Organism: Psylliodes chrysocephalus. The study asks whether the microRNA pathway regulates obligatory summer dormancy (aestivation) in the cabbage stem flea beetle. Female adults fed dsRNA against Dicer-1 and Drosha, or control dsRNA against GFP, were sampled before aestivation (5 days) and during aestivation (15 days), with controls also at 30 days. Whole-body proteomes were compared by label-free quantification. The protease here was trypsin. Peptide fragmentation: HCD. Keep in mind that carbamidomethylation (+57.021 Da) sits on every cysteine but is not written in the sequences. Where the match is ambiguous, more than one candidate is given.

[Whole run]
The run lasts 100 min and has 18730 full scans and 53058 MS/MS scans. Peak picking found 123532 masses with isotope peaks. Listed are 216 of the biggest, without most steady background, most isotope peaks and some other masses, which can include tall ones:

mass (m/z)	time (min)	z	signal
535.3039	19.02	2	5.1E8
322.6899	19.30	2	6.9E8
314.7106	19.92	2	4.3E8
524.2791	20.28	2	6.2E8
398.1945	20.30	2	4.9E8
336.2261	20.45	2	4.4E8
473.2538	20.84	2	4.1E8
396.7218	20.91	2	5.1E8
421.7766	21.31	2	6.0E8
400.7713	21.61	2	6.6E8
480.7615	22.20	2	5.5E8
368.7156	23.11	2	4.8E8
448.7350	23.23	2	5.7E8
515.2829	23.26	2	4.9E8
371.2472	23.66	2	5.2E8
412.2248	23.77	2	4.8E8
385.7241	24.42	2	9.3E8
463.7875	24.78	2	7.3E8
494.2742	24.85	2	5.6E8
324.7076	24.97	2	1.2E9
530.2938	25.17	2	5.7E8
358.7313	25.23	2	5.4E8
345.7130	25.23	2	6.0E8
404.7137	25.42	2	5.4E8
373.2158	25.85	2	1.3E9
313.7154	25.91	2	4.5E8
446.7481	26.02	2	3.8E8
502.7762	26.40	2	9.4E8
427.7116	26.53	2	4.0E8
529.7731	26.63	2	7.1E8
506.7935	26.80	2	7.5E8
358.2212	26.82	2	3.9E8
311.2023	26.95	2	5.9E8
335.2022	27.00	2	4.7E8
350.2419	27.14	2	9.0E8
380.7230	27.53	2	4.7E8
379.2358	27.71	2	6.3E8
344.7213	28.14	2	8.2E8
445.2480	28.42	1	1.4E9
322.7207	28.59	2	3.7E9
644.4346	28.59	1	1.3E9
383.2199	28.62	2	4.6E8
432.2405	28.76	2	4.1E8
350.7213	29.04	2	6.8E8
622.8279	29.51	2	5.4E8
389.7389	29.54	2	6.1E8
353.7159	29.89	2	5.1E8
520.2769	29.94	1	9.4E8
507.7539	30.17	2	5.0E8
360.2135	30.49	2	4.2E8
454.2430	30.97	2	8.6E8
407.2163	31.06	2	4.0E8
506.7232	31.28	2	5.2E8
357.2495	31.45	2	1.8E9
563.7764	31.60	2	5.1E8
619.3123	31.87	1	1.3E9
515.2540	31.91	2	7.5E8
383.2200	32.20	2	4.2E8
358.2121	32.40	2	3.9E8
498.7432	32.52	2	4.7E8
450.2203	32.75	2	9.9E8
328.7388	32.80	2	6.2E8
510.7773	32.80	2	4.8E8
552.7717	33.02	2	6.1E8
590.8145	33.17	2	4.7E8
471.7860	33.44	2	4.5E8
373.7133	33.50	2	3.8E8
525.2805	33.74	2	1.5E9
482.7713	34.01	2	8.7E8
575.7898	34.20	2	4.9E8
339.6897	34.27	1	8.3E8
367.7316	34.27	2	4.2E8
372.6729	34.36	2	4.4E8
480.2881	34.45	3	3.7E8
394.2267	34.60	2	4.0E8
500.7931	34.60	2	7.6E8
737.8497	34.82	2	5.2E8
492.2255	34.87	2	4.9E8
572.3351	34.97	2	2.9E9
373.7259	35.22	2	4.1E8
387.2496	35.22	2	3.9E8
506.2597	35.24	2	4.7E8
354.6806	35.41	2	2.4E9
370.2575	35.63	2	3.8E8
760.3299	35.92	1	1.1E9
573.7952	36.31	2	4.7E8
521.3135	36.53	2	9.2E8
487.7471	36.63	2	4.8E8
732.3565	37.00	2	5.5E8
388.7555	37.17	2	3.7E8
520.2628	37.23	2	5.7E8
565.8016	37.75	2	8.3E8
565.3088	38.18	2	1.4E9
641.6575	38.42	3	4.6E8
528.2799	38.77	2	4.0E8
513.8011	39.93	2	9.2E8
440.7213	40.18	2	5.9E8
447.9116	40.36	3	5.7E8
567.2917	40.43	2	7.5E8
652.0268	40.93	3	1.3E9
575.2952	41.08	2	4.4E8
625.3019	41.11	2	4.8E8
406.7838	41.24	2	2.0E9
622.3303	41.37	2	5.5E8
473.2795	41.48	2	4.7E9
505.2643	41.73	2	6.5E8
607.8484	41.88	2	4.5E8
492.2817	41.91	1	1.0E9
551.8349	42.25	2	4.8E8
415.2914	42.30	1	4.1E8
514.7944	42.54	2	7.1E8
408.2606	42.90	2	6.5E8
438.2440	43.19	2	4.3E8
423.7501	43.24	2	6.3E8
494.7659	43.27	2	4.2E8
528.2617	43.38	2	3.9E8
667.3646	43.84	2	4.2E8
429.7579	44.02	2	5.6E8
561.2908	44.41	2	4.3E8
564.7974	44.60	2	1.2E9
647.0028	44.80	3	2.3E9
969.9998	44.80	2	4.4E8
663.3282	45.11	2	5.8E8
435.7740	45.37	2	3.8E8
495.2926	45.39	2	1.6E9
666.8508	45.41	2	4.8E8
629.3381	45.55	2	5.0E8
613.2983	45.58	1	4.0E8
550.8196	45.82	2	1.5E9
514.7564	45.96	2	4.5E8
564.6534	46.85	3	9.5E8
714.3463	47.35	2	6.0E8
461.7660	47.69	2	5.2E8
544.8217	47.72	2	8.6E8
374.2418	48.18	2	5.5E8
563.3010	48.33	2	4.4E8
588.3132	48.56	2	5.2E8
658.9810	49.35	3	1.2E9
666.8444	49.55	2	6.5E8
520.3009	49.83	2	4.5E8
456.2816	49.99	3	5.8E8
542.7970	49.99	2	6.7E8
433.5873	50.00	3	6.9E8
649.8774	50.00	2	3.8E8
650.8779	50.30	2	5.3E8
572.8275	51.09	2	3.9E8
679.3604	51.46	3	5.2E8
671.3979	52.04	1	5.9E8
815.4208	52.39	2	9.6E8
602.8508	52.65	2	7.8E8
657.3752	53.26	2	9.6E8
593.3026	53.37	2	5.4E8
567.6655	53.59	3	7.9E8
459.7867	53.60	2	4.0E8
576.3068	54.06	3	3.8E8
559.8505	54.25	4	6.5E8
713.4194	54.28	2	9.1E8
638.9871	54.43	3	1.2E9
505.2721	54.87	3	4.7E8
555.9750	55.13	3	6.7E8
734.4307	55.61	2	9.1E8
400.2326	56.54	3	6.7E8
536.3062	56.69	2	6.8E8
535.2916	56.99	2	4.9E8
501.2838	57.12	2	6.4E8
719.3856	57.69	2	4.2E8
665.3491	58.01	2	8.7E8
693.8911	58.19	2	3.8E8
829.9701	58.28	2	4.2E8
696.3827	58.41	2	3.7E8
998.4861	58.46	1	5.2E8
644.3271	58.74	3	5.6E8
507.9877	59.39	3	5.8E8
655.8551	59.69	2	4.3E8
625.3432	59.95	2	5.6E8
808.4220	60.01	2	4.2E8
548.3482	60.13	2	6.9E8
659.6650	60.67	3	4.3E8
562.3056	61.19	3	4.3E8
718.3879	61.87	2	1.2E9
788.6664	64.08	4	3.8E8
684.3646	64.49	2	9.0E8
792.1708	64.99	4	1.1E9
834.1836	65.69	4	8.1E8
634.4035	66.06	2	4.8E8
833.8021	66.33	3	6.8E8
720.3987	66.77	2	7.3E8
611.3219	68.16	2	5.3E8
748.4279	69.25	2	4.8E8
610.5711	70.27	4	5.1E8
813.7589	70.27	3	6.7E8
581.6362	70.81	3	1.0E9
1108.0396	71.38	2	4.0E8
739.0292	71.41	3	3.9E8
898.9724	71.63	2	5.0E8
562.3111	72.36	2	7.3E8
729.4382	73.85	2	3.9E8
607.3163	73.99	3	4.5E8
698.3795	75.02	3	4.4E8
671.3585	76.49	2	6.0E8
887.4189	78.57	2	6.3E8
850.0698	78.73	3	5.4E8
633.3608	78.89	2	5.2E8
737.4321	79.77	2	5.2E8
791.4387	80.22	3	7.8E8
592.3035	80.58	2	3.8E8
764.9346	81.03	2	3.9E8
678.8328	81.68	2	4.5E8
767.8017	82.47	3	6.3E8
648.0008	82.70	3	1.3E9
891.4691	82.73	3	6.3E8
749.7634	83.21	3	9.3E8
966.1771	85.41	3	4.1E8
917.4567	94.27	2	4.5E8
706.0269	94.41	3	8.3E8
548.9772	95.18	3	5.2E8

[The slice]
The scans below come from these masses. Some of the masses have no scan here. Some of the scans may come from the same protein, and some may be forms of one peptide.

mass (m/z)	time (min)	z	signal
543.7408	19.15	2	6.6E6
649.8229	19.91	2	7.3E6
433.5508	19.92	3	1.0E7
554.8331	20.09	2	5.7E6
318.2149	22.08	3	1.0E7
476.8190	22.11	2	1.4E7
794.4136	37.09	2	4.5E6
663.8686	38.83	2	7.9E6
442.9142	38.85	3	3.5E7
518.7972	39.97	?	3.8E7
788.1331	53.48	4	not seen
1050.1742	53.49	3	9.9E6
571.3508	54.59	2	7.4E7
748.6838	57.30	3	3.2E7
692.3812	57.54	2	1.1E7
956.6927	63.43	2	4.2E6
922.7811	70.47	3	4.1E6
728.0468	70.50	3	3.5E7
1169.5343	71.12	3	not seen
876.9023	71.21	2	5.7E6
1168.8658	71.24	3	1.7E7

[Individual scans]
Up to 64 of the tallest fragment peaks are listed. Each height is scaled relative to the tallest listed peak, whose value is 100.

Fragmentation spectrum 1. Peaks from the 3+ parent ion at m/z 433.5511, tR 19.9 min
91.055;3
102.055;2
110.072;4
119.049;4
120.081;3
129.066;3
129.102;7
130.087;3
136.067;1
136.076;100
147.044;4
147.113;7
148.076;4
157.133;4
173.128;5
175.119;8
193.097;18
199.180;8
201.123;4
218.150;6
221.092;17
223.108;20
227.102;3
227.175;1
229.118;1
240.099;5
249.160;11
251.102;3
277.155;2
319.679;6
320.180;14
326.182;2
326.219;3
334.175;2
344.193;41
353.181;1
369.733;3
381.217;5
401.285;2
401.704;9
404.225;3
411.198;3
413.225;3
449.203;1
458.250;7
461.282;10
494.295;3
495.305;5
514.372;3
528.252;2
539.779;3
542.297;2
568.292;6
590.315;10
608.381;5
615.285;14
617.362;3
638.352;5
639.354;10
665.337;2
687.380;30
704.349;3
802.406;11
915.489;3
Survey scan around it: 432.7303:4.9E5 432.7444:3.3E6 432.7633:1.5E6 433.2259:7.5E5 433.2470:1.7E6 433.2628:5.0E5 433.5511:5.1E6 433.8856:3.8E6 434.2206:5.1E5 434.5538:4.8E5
Peak annotations: 175.119 y1 +R, 461.282 y4 +GTK, 687.380 y6 +PE, 344.193 y6++, 802.406 y7 +D, 401.704 y7++, 915.489 y8 +I, 458.250 y8++, 539.779 y9++ +Y, 568.292 y10++ +G, 221.092 b2 +YG, 193.097 a2, 201.123 internal ID-CO, 227.102 internal PE, 229.118 internal ID, 249.160 internal YI-CO, 277.155 internal YI, 334.175 internal GYI, 449.203 internal GYID, 102.055 immonium E, 136.076 immonium Y
Best hit: YGYIDPEGTKR
Conf.: 0.99

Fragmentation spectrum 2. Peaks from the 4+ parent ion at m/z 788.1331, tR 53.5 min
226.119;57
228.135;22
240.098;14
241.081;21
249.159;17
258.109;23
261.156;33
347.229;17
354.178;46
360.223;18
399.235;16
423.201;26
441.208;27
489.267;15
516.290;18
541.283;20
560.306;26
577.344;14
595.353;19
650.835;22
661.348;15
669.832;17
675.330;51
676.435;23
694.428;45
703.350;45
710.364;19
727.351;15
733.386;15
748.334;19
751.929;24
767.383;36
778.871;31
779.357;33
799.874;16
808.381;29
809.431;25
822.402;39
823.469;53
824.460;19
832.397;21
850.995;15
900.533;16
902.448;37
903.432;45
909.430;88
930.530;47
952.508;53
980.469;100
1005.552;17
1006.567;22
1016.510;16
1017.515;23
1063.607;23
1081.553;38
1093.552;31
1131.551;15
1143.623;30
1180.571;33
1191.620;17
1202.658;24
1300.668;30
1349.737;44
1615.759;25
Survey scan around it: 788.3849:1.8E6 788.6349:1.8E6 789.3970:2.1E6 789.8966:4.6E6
Peak annotations: 261.156 y2 +NK, 360.223 y3 +V, 489.267 y4 +E, 560.306 y5 +A, 675.330 y6 +D, 822.402 y7 +F, 909.430 y8 +S, 980.469 y9 +A, 1093.552 y10 +L, 1180.571 y11 +S, 767.383 y14++ +PQQ, 727.351 y25++++, 399.235 b3 +EIR, 595.353 b5 +PV, 694.428 b6 +V, 823.469 b7 +E, 952.508 b8 +E, 1081.553 b9 +E, 541.283 b9++, 669.832 b11++ +QE, 1615.759 b13 +NY, 808.381 b13++, 577.344 b5-H2O, 799.874 b13-NH3++, 226.119 internal PQ, 240.098 internal EQ-H2O, 258.109 internal EQ, 354.178 internal PQQ, 441.208 internal PQQS
Best hit: EIRPVVEEEQENYPQQSLASFDAEVNK as its M+1 isotope
Conf.: 0.99

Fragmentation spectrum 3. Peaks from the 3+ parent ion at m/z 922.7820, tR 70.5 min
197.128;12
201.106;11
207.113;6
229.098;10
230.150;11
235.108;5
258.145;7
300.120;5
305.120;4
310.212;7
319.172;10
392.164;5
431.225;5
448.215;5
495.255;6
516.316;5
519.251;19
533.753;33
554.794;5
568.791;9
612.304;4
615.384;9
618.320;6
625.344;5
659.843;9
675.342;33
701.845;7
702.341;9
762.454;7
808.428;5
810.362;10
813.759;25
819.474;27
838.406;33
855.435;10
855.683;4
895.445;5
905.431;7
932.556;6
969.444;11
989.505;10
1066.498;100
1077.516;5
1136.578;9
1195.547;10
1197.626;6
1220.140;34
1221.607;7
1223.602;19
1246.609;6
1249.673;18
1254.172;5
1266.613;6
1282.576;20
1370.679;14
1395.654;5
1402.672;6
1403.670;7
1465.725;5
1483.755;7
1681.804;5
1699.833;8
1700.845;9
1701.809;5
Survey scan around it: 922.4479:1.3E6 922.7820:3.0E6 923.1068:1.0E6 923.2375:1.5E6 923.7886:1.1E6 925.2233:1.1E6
Peak annotations: 319.172 y3 +SGR, 448.215 y4 +E, 519.251 y5 +A, 618.320 y6 +V, 675.342 y7 +G, 838.406 y8 +Y, 969.444 y9 +M, 1066.498 y10 +P, 533.753 y10++, 1195.547 y11 +E, 1282.576 y12 +S, 1395.654 y13 +L, 235.108 b2 +FS, 431.225 b4 +PV, 1223.602 b12, 612.304 b12++, 1370.679 b13 +F, 1483.755 b14 +L, 1699.833 b16 +SE, 207.113 a2, 197.128 internal PV, 201.106 internal PM-CO, 229.098 internal PM, 392.164 internal PMY, 1700.845 b16 isotope
Best hit: FSPVVEIAHDGAFLSEPMYGVAESGR as its M+1 isotope
Conf.: 0.99

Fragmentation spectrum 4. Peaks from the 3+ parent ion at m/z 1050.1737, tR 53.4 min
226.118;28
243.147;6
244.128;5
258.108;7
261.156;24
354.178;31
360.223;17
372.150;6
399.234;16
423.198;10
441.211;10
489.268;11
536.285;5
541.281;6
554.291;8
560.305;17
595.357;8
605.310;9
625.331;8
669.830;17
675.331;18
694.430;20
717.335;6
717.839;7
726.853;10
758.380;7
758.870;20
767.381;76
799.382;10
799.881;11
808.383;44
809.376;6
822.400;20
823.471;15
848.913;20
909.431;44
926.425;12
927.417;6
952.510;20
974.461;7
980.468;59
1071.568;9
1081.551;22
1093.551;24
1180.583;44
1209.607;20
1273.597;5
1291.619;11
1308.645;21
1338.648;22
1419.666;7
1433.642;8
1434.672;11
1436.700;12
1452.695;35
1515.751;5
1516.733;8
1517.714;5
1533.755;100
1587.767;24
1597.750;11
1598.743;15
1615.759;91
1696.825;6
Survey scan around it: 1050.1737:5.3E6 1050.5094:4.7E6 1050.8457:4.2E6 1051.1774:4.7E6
Peak annotations: 261.156 y2 +NK, 360.223 y3 +V, 489.268 y4 +E, 560.305 y5 +A, 675.331 y6 +D, 822.400 y7 +F, 909.431 y8 +S, 980.468 y9 +A, 1093.551 y10 +L, 1180.583 y11 +S, 1308.645 y12 +Q, 1436.700 y13 +Q, 1533.755 y14 +P, 767.381 y14++, 1696.825 y15 +Y, 848.913 y15++, 399.234 b3 +EIR, 595.357 b5 +PV, 694.430 b6 +V, 823.471 b7 +E, 952.510 b8 +E, 1081.551 b9 +E, 541.281 b9++, 1209.607 b10 +Q, 605.310 b10++, 1338.648 b11 +E, 669.830 b11++, 1452.695 b12 +N, 726.853 b12++, 1615.759 b13 +Y, 808.383 b13++, 243.147 y2-H2O, 244.128 y2-NH3, 1291.619 y12-NH3, 1419.666 y13-NH3, 1515.751 y14-H2O, 1516.733 y14-NH3, 758.380 y14-H2O++, 758.870 y14-NH3++, 1597.750 b13-H2O, 1598.743 b13-NH3, 799.382 b13-H2O++, 1587.767 a13, 226.118 internal PQ, 258.108 internal EQ, 354.178 internal PQQ, 372.150 internal QEN, 441.211 internal PQQS, 554.291 internal PQQSL, 625.331 internal PQQSLA, 799.881 b13-H2O++ isotope
Best hit: EIRPVVEEEQENYPQQSLASFDAEVNK
Conf.: 0.99

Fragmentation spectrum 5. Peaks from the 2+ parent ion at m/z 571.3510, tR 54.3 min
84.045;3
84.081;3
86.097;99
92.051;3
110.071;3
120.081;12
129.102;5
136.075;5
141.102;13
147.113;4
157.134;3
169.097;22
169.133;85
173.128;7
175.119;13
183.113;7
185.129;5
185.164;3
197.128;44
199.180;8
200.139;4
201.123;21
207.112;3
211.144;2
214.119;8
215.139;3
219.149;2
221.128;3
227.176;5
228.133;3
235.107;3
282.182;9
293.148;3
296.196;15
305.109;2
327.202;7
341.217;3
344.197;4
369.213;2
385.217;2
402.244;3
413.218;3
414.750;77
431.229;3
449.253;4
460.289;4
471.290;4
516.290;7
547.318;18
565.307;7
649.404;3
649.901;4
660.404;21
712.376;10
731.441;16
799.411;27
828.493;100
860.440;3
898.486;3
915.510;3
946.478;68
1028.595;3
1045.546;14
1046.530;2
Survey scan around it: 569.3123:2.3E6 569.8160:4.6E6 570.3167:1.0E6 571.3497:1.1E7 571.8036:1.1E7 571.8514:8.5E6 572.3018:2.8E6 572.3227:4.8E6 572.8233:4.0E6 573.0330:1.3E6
Peak annotations: 175.119 y1 +R, 460.289 y4 +TAI, 547.318 y5 +S, 660.404 y6 +L, 731.441 y7 +A, 828.493 y8 +P, 414.750 y8++, 471.290 y9++ +I, 201.123 b2 +LS, 183.113 b2-H2O, 296.196 b3-H2O, 173.128 a2, 141.102 internal PA-CO, 157.134 internal AL-CO, 169.097 internal PA, 185.129 internal AL, 211.144 internal IP, 282.182 internal IPA, 369.213 internal SIPA, 86.097 immonium L/I
Best hit: LSIPALSTAIR
Conf.: 0.99

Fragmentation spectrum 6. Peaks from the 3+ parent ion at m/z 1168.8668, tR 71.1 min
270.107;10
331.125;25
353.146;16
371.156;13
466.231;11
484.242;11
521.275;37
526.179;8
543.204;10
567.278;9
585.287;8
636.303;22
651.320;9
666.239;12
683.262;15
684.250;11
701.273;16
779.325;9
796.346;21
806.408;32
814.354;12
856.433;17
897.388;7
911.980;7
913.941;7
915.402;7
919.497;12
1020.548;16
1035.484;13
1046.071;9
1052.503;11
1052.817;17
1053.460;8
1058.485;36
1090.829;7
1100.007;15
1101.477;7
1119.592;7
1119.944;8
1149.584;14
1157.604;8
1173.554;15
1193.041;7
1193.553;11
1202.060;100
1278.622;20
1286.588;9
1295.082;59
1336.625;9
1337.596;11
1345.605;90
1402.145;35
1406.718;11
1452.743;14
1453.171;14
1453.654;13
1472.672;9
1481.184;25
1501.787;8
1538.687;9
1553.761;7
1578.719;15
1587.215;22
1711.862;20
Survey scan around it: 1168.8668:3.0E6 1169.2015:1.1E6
Peak annotations: 521.275 y4, 636.303 y5 +D, 806.408 y7 +GI, 919.497 y8 +L, 1020.548 y9 +T, 1149.584 y10 +E, 1278.622 y11 +E, 1406.718 y12 +K, 1553.761 y13 +F, 1711.862 y15 +GT, 856.433 y15++, 913.941 y16++ +D, 1035.484 y18++ +NE, 1100.007 y19++ +E, 1173.554 y20++ +F, 1202.060 y21++ +G, 1295.082 y22++ +W, 1345.605 y23++ +T, 1402.145 y24++ +I, 1481.184 y26++ +GT, 1538.687 y27++ +D, 1587.215 y28++ +P, 1058.485 y28+++, 331.125 b3 +TDN, 543.204 b5 +PD, 701.273 b7 +GT, 814.354 b8 +I, 915.402 b9 +T, 1101.477 b10 +W, 1193.041 y21-H2O++, 1193.553 y21-NH3++, 1286.588 y22-NH3++, 1336.625 y23-H2O++, 1472.672 y26-NH3++, 1578.719 y28-NH3++, 526.179 b5-NH3, 683.262 b7-H2O, 684.250 b7-NH3, 796.346 b8-H2O, 897.388 b9-H2O, 270.107 internal PDG, 371.156 internal PDGT, 484.242 internal PDGTI, 585.287 internal PDGTIT
Best hit: TDNPDGTITWGFENEDGTFKEETLGIDCTIK as its M+1 isotope
Conf.: 0.99

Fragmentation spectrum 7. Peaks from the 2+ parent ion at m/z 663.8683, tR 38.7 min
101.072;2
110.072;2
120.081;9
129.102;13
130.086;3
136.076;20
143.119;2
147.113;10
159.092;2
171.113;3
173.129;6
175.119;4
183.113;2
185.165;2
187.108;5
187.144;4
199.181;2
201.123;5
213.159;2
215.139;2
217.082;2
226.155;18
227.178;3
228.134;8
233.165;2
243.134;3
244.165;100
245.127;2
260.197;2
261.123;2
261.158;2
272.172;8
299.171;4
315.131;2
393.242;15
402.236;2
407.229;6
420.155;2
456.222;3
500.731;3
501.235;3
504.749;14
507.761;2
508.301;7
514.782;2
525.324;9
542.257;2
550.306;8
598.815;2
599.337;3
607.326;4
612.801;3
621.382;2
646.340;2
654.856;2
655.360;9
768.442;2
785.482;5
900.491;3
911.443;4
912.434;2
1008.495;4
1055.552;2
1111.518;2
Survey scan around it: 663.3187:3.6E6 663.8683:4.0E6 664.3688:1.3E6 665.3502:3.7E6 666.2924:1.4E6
Peak annotations: 175.119 y1 +R, 272.172 y2 +P, 525.324 y4 +PR, 785.482 y6 +FI, 393.242 y6++, 514.782 y8++ +QD, 550.306 y9++ +A, 607.326 y10++ +N, 228.134 b2 +LN, 299.171 b3 +A, 542.257 b5 +QD, 1055.552 b9, 508.301 y4-NH3, 621.382 y5-NH3, 768.442 y6-NH3, 598.815 y10-NH3++, 654.856 precursor-H2O++, 655.360 precursor-NH3++, 315.131 internal AQD, 101.072 immonium Q, 120.081 immonium F
Best hit: LNAQDFIPRPR
Conf.: 0.99

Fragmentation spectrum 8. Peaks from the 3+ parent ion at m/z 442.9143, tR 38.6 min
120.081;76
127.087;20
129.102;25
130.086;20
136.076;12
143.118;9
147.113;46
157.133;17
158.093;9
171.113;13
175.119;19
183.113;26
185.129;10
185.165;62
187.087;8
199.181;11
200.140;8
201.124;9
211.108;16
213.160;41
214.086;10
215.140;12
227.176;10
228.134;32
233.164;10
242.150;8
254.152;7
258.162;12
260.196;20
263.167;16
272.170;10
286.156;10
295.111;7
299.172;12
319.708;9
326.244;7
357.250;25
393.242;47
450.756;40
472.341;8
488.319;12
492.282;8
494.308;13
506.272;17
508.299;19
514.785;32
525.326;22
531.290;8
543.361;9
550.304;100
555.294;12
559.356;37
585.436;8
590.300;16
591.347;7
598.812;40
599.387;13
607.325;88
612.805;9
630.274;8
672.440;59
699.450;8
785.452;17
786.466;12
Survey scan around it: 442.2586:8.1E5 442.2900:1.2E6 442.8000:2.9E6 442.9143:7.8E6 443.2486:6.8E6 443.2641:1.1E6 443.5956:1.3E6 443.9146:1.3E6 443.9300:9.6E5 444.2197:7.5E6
Same neutral mass as scan 7, in a different charge state and at about the same time. Shared peaks include scan 7's b3, y1, y2, y4, y6++, y8++, y9++ and y10++.
Peak annotations: 175.119 y1 +R, 272.170 y2 +P, 525.326 y4 +PR, 263.167 y4++, 319.708 y5++ +I, 393.242 y6++ +F, 450.756 y7++ +D, 514.785 y8++ +Q, 550.304 y9++ +A, 607.325 y10++ +N, 228.134 b2 +LN, 299.172 b3 +A, 158.093 y1-NH3, 508.299 y4-NH3, 506.272 y8-NH3++, 598.812 y10-NH3++, 211.108 b2-NH3, 200.140 a2, 120.081 immonium F
Best hit: LNAQDFIPRPR
Conf.: 0.99

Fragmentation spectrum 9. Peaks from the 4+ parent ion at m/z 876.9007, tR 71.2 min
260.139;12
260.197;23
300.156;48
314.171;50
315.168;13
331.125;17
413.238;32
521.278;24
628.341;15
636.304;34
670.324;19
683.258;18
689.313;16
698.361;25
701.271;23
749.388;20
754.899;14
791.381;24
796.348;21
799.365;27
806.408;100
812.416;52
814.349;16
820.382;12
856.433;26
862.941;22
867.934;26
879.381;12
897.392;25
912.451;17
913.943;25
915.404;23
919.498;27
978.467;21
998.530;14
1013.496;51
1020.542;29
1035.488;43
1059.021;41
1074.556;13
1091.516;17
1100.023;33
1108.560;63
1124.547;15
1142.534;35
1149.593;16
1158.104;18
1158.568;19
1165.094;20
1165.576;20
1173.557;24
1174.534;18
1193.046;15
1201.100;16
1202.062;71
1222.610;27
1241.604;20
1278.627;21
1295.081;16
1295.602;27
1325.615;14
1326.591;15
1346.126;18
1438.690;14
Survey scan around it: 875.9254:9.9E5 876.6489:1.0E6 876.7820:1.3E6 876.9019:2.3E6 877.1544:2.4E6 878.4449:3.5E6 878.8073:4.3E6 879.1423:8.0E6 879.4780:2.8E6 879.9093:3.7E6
Peak annotations: 260.197 y2 +IK, 521.278 y4 +CT, 636.304 y5 +D, 749.388 y6 +I, 806.408 y7 +G, 919.498 y8 +L, 1020.542 y9 +T, 1149.593 y10 +E, 1278.627 y11 +E, 856.433 y15++, 913.943 y16++ +D, 978.467 y17++ +E, 1035.488 y18++ +N, 1100.023 y19++ +E, 1173.557 y20++ +F, 1202.062 y21++ +G, 1295.081 y22++ +W, 331.125 b3 +TDN, 701.271 b7, 814.349 b8 +I, 915.404 b9 +T, 1091.516 y19-NH3++, 1193.046 y21-H2O++, 683.258 b7-H2O, 796.348 b8-H2O, 897.392 b9-H2O
Best hit: TDNPDGTITWGFENEDGTFKEETLGIDCTIK as its M+1 isotope
Conf.: 0.99

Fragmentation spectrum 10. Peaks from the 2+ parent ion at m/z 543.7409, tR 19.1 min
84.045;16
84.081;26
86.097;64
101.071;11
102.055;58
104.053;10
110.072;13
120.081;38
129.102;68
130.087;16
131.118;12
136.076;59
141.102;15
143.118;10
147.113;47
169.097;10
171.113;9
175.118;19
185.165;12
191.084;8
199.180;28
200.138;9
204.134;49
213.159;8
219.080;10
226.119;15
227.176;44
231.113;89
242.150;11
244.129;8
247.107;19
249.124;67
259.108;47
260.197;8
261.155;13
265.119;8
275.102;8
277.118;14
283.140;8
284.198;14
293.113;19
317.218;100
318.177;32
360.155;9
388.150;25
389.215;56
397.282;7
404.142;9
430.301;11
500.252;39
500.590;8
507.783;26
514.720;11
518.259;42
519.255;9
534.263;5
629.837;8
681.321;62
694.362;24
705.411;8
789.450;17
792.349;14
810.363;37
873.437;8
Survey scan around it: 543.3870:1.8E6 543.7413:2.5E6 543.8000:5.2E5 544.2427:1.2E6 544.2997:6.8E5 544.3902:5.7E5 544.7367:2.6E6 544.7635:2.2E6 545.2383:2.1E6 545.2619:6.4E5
Peak annotations: 147.113 y1 +K, 261.155 y2 +N, 318.177 y3 +G, 389.215 y4 +A, 518.259 y5 +E, 681.321 y6 +Y, 810.363 y7 +E, 277.118 b2 +EF, 129.102 y1-H2O, 130.087 y1-NH3, 244.129 y2-NH3, 500.252 y5-H2O, 792.349 y7-H2O, 259.108 b2-H2O, 388.150 b3-H2O, 102.055 a1, 249.124 a2, 265.119 internal EY-CO, 275.102 internal EY-H2O, 293.113 internal EY, 84.045 immonium E-H2O, 84.081 immonium K-NH3, 120.081 immonium F, 136.076 immonium Y
Best hit: EFEYEAGNK
Conf.: 0.99

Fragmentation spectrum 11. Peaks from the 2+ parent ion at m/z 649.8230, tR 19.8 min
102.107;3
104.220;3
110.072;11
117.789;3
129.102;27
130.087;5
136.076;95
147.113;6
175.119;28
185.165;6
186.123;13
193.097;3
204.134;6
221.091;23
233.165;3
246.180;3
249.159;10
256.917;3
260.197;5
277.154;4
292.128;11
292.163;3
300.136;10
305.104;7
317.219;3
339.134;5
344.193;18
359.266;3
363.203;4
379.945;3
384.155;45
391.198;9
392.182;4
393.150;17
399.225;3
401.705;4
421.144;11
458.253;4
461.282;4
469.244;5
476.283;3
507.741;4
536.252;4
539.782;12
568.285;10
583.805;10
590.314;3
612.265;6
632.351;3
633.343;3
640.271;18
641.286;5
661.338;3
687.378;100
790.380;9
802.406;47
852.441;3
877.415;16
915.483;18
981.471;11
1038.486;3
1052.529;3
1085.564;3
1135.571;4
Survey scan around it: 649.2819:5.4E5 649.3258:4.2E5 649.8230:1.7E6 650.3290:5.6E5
The same neutral mass as scan 1, in a different charge state and at about the same time. Shared peaks include scan 1's y6, y6++, y7, y7++, y8, y8++, y9++ and y10++.
Peak annotations: 175.119 y1 +R, 461.282 y4 +GTK, 687.378 y6 +PE, 344.193 y6++, 802.406 y7 +D, 401.705 y7++, 915.483 y8 +I, 458.253 y8++, 539.782 y9++ +Y, 1135.571 y10 +G, 568.285 y10++, 221.091 b2 +YG, 384.155 b3 +Y, 612.265 b5 +ID, 193.097 a2, 249.159 internal YI-CO, 277.154 internal YI, 392.182 internal YID, 136.076 immonium Y
Best hit: YGYIDPEGTKR
Conf.: 0.99

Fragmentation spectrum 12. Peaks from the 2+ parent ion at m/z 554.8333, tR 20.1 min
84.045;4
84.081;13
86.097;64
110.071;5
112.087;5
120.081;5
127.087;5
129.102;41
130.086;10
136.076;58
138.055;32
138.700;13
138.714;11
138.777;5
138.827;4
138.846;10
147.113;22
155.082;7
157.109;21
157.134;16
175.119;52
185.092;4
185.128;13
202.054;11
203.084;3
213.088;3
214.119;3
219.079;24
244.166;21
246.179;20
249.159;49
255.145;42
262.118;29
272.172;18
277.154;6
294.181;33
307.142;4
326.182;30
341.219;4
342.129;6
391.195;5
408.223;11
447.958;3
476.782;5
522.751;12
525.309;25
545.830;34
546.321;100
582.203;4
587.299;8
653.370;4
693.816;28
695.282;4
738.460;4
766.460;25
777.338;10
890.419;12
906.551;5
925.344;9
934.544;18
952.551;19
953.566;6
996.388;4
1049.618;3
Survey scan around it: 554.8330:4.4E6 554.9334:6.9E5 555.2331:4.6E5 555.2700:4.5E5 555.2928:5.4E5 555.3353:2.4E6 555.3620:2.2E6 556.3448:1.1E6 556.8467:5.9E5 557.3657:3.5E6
Peak annotations: 175.119 y1 +R, 952.551 y9, 476.782 y9++, 653.370 b6, 766.460 b7 +L, 934.544 b9 +PA, 157.109 y1-H2O, 326.182 y3-NH3, 738.460 a7, 906.551 a9, 545.830 precursor-H2O++, 546.321 precursor-NH3++, 84.045 immonium Q-NH3, 86.097 immonium L/I, 112.087 immonium R-NH3
Best hit: RPSQLALPAR
Conf.: 0.90

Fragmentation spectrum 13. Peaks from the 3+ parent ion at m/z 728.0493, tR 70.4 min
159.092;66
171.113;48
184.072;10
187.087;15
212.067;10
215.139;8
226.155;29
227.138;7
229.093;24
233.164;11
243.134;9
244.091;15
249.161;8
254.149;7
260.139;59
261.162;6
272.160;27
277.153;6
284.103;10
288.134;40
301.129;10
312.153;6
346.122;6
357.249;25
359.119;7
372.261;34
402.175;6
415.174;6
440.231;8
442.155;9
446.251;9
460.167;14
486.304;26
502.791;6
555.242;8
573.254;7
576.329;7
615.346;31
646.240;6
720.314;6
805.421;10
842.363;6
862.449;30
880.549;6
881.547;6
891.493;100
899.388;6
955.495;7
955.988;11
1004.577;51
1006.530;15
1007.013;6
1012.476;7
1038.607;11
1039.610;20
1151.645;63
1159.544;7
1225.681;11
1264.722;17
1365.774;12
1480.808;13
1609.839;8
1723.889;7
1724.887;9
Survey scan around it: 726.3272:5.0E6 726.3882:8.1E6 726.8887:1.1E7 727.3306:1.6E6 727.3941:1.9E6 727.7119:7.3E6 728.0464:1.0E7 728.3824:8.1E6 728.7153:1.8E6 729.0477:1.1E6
Peak annotations: no ion series assigned
Best hit: unassigned

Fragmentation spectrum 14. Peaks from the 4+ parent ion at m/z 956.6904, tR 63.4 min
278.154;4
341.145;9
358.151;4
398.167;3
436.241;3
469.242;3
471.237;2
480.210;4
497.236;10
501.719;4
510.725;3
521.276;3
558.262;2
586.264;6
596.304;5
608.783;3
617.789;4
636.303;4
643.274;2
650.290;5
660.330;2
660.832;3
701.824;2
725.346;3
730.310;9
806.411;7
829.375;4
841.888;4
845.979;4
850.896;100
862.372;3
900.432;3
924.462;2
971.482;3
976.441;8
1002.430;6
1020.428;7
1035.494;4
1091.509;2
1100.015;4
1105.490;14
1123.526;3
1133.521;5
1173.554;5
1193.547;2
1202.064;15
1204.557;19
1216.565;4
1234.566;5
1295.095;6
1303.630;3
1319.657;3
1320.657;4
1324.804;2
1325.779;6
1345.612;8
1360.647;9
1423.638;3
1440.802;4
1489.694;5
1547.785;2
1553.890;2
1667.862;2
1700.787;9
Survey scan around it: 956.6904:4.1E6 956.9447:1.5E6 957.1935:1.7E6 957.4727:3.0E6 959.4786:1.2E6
Peak annotations: 521.276 y4, 636.303 y5 +D, 806.411 y7 +GI, 1035.494 y18++, 1100.015 y19++ +E, 1173.554 y20++ +F, 1202.064 y21++ +G, 1295.095 y22++ +W, 1345.612 y23++ +T, 650.290 b5, 862.372 b7 +PD, 1020.428 b9 +GT, 510.725 b9++, 1133.521 b10 +I, 1234.566 b11 +T, 617.789 b11++, 1091.509 y19-NH3++, 1193.547 y21-NH3++, 730.310 b6-NH3, 1002.430 b9-H2O, 501.719 b9-H2O++, 558.262 b10-H2O++, 1216.565 b11-H2O, 608.783 b11-H2O++, 701.824 b12-H2O++
Best hit: YRTDNPDGTITWGFENEDGTFKEETLGIDCTIK as its M+1 isotope
Conf.: 0.90

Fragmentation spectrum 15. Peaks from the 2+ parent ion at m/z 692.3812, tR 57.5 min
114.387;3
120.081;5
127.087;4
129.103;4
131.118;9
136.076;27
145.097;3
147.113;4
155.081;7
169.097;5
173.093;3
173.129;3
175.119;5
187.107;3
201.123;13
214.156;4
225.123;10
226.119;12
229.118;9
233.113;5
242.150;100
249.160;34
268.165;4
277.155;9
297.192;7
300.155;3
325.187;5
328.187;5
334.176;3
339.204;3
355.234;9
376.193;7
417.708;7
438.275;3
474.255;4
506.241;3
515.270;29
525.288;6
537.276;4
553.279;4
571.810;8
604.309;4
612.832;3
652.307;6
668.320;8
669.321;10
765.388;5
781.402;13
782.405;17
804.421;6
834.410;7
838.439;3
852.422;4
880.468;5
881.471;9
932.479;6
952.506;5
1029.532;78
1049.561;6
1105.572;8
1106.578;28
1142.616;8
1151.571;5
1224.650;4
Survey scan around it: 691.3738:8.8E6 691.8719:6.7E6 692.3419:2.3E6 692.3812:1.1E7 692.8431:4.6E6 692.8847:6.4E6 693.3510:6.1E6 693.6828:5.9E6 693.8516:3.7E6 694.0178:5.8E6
Peak annotations: 175.119 y1 +R, 376.193 y3 +NS, 604.309 y5 +LD, 804.421 y7 +SL, 932.479 y9 +GA, 1029.532 y10 +P, 515.270 y10++, 1142.616 y11 +I, 571.810 y11++, 242.150 b2 +LQ, 355.234 b3 +I, 225.123 b2-NH3, 214.156 a2, 127.087 internal PG-CO, 155.081 internal PG, 173.129 internal SL-CO, 201.123 internal SL, 226.119 internal PGA, 229.118 internal LD, 268.165 internal IPG, 339.204 internal QIP
Best hit: LQIPGASLLDNSR
Conf.: 0.99

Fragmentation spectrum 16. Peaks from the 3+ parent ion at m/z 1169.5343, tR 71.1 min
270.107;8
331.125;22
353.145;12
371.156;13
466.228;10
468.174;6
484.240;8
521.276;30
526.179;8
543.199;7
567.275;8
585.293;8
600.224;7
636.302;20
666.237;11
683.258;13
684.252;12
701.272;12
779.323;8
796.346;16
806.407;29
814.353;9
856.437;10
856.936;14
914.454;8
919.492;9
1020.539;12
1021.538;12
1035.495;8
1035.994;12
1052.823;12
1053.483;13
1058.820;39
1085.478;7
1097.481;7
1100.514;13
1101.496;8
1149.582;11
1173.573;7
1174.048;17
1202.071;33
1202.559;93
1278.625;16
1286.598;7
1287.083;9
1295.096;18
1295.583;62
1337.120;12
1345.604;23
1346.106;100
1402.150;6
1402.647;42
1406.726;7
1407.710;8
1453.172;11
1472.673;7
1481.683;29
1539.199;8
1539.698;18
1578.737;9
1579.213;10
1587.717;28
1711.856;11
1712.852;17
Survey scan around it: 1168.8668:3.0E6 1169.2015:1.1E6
Peak annotations: 521.276 y4, 636.302 y5 +D, 806.407 y7 +GI, 919.492 y8 +L, 1020.539 y9 +T, 1149.582 y10 +E, 1278.625 y11 +E, 1406.726 y12 +K, 1711.856 y15 +GTF, 856.437 y15++, 1035.994 y18++ +N[Deamidated]ED, 1100.514 y19++ +E, 1174.048 y20++ +F, 1202.559 y21++ +G, 1295.583 y22++ +W, 1346.106 y23++ +T, 1402.647 y24++ +I, 1453.172 y25++ +T, 1481.683 y26++ +G, 1539.199 y27++ +D, 1587.717 y28++ +P, 1058.820 y28+++, 331.125 b3 +TDN, 543.199 b5 +PD, 600.224 b6 +G, 701.272 b7 +T, 814.353 b8 +I, 1101.496 b10 +TW, 1286.598 y22-H2O++, 1287.083 y22-NH3++, 1337.120 y23-H2O++, 1472.673 y26-H2O++, 1578.737 y28-H2O++, 1579.213 y28-NH3++, 526.179 b5-NH3, 683.258 b7-H2O, 684.252 b7-NH3, 796.346 b8-H2O, 270.107 internal PDG, 371.156 internal PDGT, 484.240 internal PDGTI, 856.936 y15++ isotope, 1021.538 y9 isotope, 1539.698 y27++ isotope, 1712.852 y15 isotope
Best hit: TDNPDGTITWGFEN[Deamidated]EDGTFKEETLGIDCTIK as its M+2 isotope
Conf.: 0.90

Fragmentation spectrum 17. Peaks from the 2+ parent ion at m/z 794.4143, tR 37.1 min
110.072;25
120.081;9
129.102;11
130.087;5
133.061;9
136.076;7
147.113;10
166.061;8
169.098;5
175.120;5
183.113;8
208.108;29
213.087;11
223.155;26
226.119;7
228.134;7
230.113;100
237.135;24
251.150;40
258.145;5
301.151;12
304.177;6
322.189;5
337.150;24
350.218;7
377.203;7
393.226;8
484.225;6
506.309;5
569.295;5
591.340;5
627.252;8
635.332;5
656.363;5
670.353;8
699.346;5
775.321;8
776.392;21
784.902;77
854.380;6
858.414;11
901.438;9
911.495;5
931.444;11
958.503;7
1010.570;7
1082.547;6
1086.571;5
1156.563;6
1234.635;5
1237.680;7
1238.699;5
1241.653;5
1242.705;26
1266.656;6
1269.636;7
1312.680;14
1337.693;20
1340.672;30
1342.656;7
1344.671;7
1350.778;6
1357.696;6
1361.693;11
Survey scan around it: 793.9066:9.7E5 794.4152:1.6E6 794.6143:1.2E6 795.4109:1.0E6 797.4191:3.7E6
Peak annotations: 133.061 y1 +N, 230.113 y2 +P, 301.151 y3 +A, 958.503 y8, 1086.571 y9 +Q, 1361.693 y11 +QF, 226.119 b2 +QP, 1357.696 b11, 213.087 y2-NH3, 1344.671 y11-NH3, 208.108 b2-H2O, 337.150 b3-NH3, 484.225 b4-NH3, 931.444 b7-NH3, 1156.563 b9-NH3, 1269.636 b10-NH3, 1340.672 b11-NH3, 670.353 b11-H2O++, 784.902 precursor-H2O++, 169.098 internal AP, 120.081 immonium F, 136.076 immonium Y
Best hit: QPQFQYRPQLAPN as its M+1 isotope
Conf.: 0.90

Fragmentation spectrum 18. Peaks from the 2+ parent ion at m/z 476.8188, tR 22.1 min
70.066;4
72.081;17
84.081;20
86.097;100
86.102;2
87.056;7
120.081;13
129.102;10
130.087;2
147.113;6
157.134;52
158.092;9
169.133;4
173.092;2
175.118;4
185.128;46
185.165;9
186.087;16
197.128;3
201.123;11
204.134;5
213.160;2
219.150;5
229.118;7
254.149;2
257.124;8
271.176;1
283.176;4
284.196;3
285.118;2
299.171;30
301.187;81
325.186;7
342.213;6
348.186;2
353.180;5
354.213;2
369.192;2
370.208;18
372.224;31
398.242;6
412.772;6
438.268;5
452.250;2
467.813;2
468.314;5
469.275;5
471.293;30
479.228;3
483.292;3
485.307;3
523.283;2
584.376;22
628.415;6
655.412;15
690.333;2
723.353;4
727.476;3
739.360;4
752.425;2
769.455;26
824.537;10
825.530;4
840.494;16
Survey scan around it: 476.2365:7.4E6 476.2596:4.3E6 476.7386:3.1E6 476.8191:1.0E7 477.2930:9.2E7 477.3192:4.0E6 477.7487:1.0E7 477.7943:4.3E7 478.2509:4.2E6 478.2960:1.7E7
Peak annotations: 175.118 y1 +R, 628.415 y5, 824.537 y7 +PV, 412.772 y7++, 158.092 y1-NH3, 271.176 y2-NH3, 204.134 b4-NH3++, 467.813 precursor-H2O++, 70.066 immonium P, 72.081 immonium V, 84.081 immonium K-NH3, 86.097 immonium L/I
Best hit: KPVVQILR
Conf.: 0.95
Likely co-fragmented peptide: IANAIVAPGK [z=2] - 147.113 y1, 185.128 b2, 299.171 b3, 301.187 y3, 370.208 b4, 372.224 y4, 471.293 y5, 483.292 b5, 584.376 y6, 655.412 y7, 769.455 y8, 840.494 y9

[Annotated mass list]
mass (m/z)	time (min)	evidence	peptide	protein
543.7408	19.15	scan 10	EFEYEAGNK	Uncharacterized protein (A0A9P0CX45)
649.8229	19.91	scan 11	YGYIDPEGTKR	Uncharacterized protein (A0A9P0CX45)
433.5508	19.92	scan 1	YGYIDPEGTKR	Uncharacterized protein (A0A9P0CX45)
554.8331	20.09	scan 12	RPSQLALPAR	Uncharacterized protein (A0A9P0CX45)
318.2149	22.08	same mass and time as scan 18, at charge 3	KPVVQILR	Uncharacterized protein (A0A9P0CX45)
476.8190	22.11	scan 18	KPVVQILR	Uncharacterized protein (A0A9P0CX45)
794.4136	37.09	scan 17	QPQFQYRPQLAPN as its M+1 isotope	Uncharacterized protein (A0A9P0CX45)
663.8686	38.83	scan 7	LNAQDFIPRPR	Uncharacterized protein (A0A9P0CX45)
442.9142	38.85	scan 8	LNAQDFIPRPR	Uncharacterized protein (A0A9P0CX45)
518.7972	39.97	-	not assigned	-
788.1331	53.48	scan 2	EIRPVVEEEQENYPQQSLASFDAEVNK as its M+1 isotope	Uncharacterized protein (A0A9P0CX45)
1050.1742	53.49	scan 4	EIRPVVEEEQENYPQQSLASFDAEVNK	Uncharacterized protein (A0A9P0CX45)
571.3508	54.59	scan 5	LSIPALSTAIR	Uncharacterized protein (A0A9P0CX45)
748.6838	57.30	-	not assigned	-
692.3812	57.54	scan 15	LQIPGASLLDNSR	Uncharacterized protein (A0A9P0CX45)
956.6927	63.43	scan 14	YRTDNPDGTITWGFENEDGTFKEETLGIDCTIK as its M+1 isotope	Uncharacterized protein (A0A9P0CX45)
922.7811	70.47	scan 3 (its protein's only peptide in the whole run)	FSPVVEIAHDGAFLSEPMYGVAESGR as its M+1 isotope	Carboxylic ester hydrolase (A0A9P0DAP2) (rests on one peptide)
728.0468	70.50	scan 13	not assigned	-
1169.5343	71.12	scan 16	TDNPDGTITWGFEN[Deamidated]EDGTFKEETLGIDCTIK as its M+2 isotope	Uncharacterized protein (A0A9P0CX45)
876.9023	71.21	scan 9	TDNPDGTITWGFENEDGTFKEETLGIDCTIK as its M+1 isotope	Uncharacterized protein (A0A9P0CX45)
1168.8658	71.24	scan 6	TDNPDGTITWGFENEDGTFKEETLGIDCTIK as its M+1 isotope	Uncharacterized protein (A0A9P0CX45)

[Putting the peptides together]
- Scans 1, 2, 4, 5, 6, 7, 8, 9, 10, 11, 12, 14, 15, 16, 17 and 18: 11 peptides of Uncharacterized protein (PSYICH_LOCUS6839, A0A9P0CX45). These scans cover residues 26-38, 47-105, 219-226, 228-260, 263-282 and 315-327 of its 327 residues.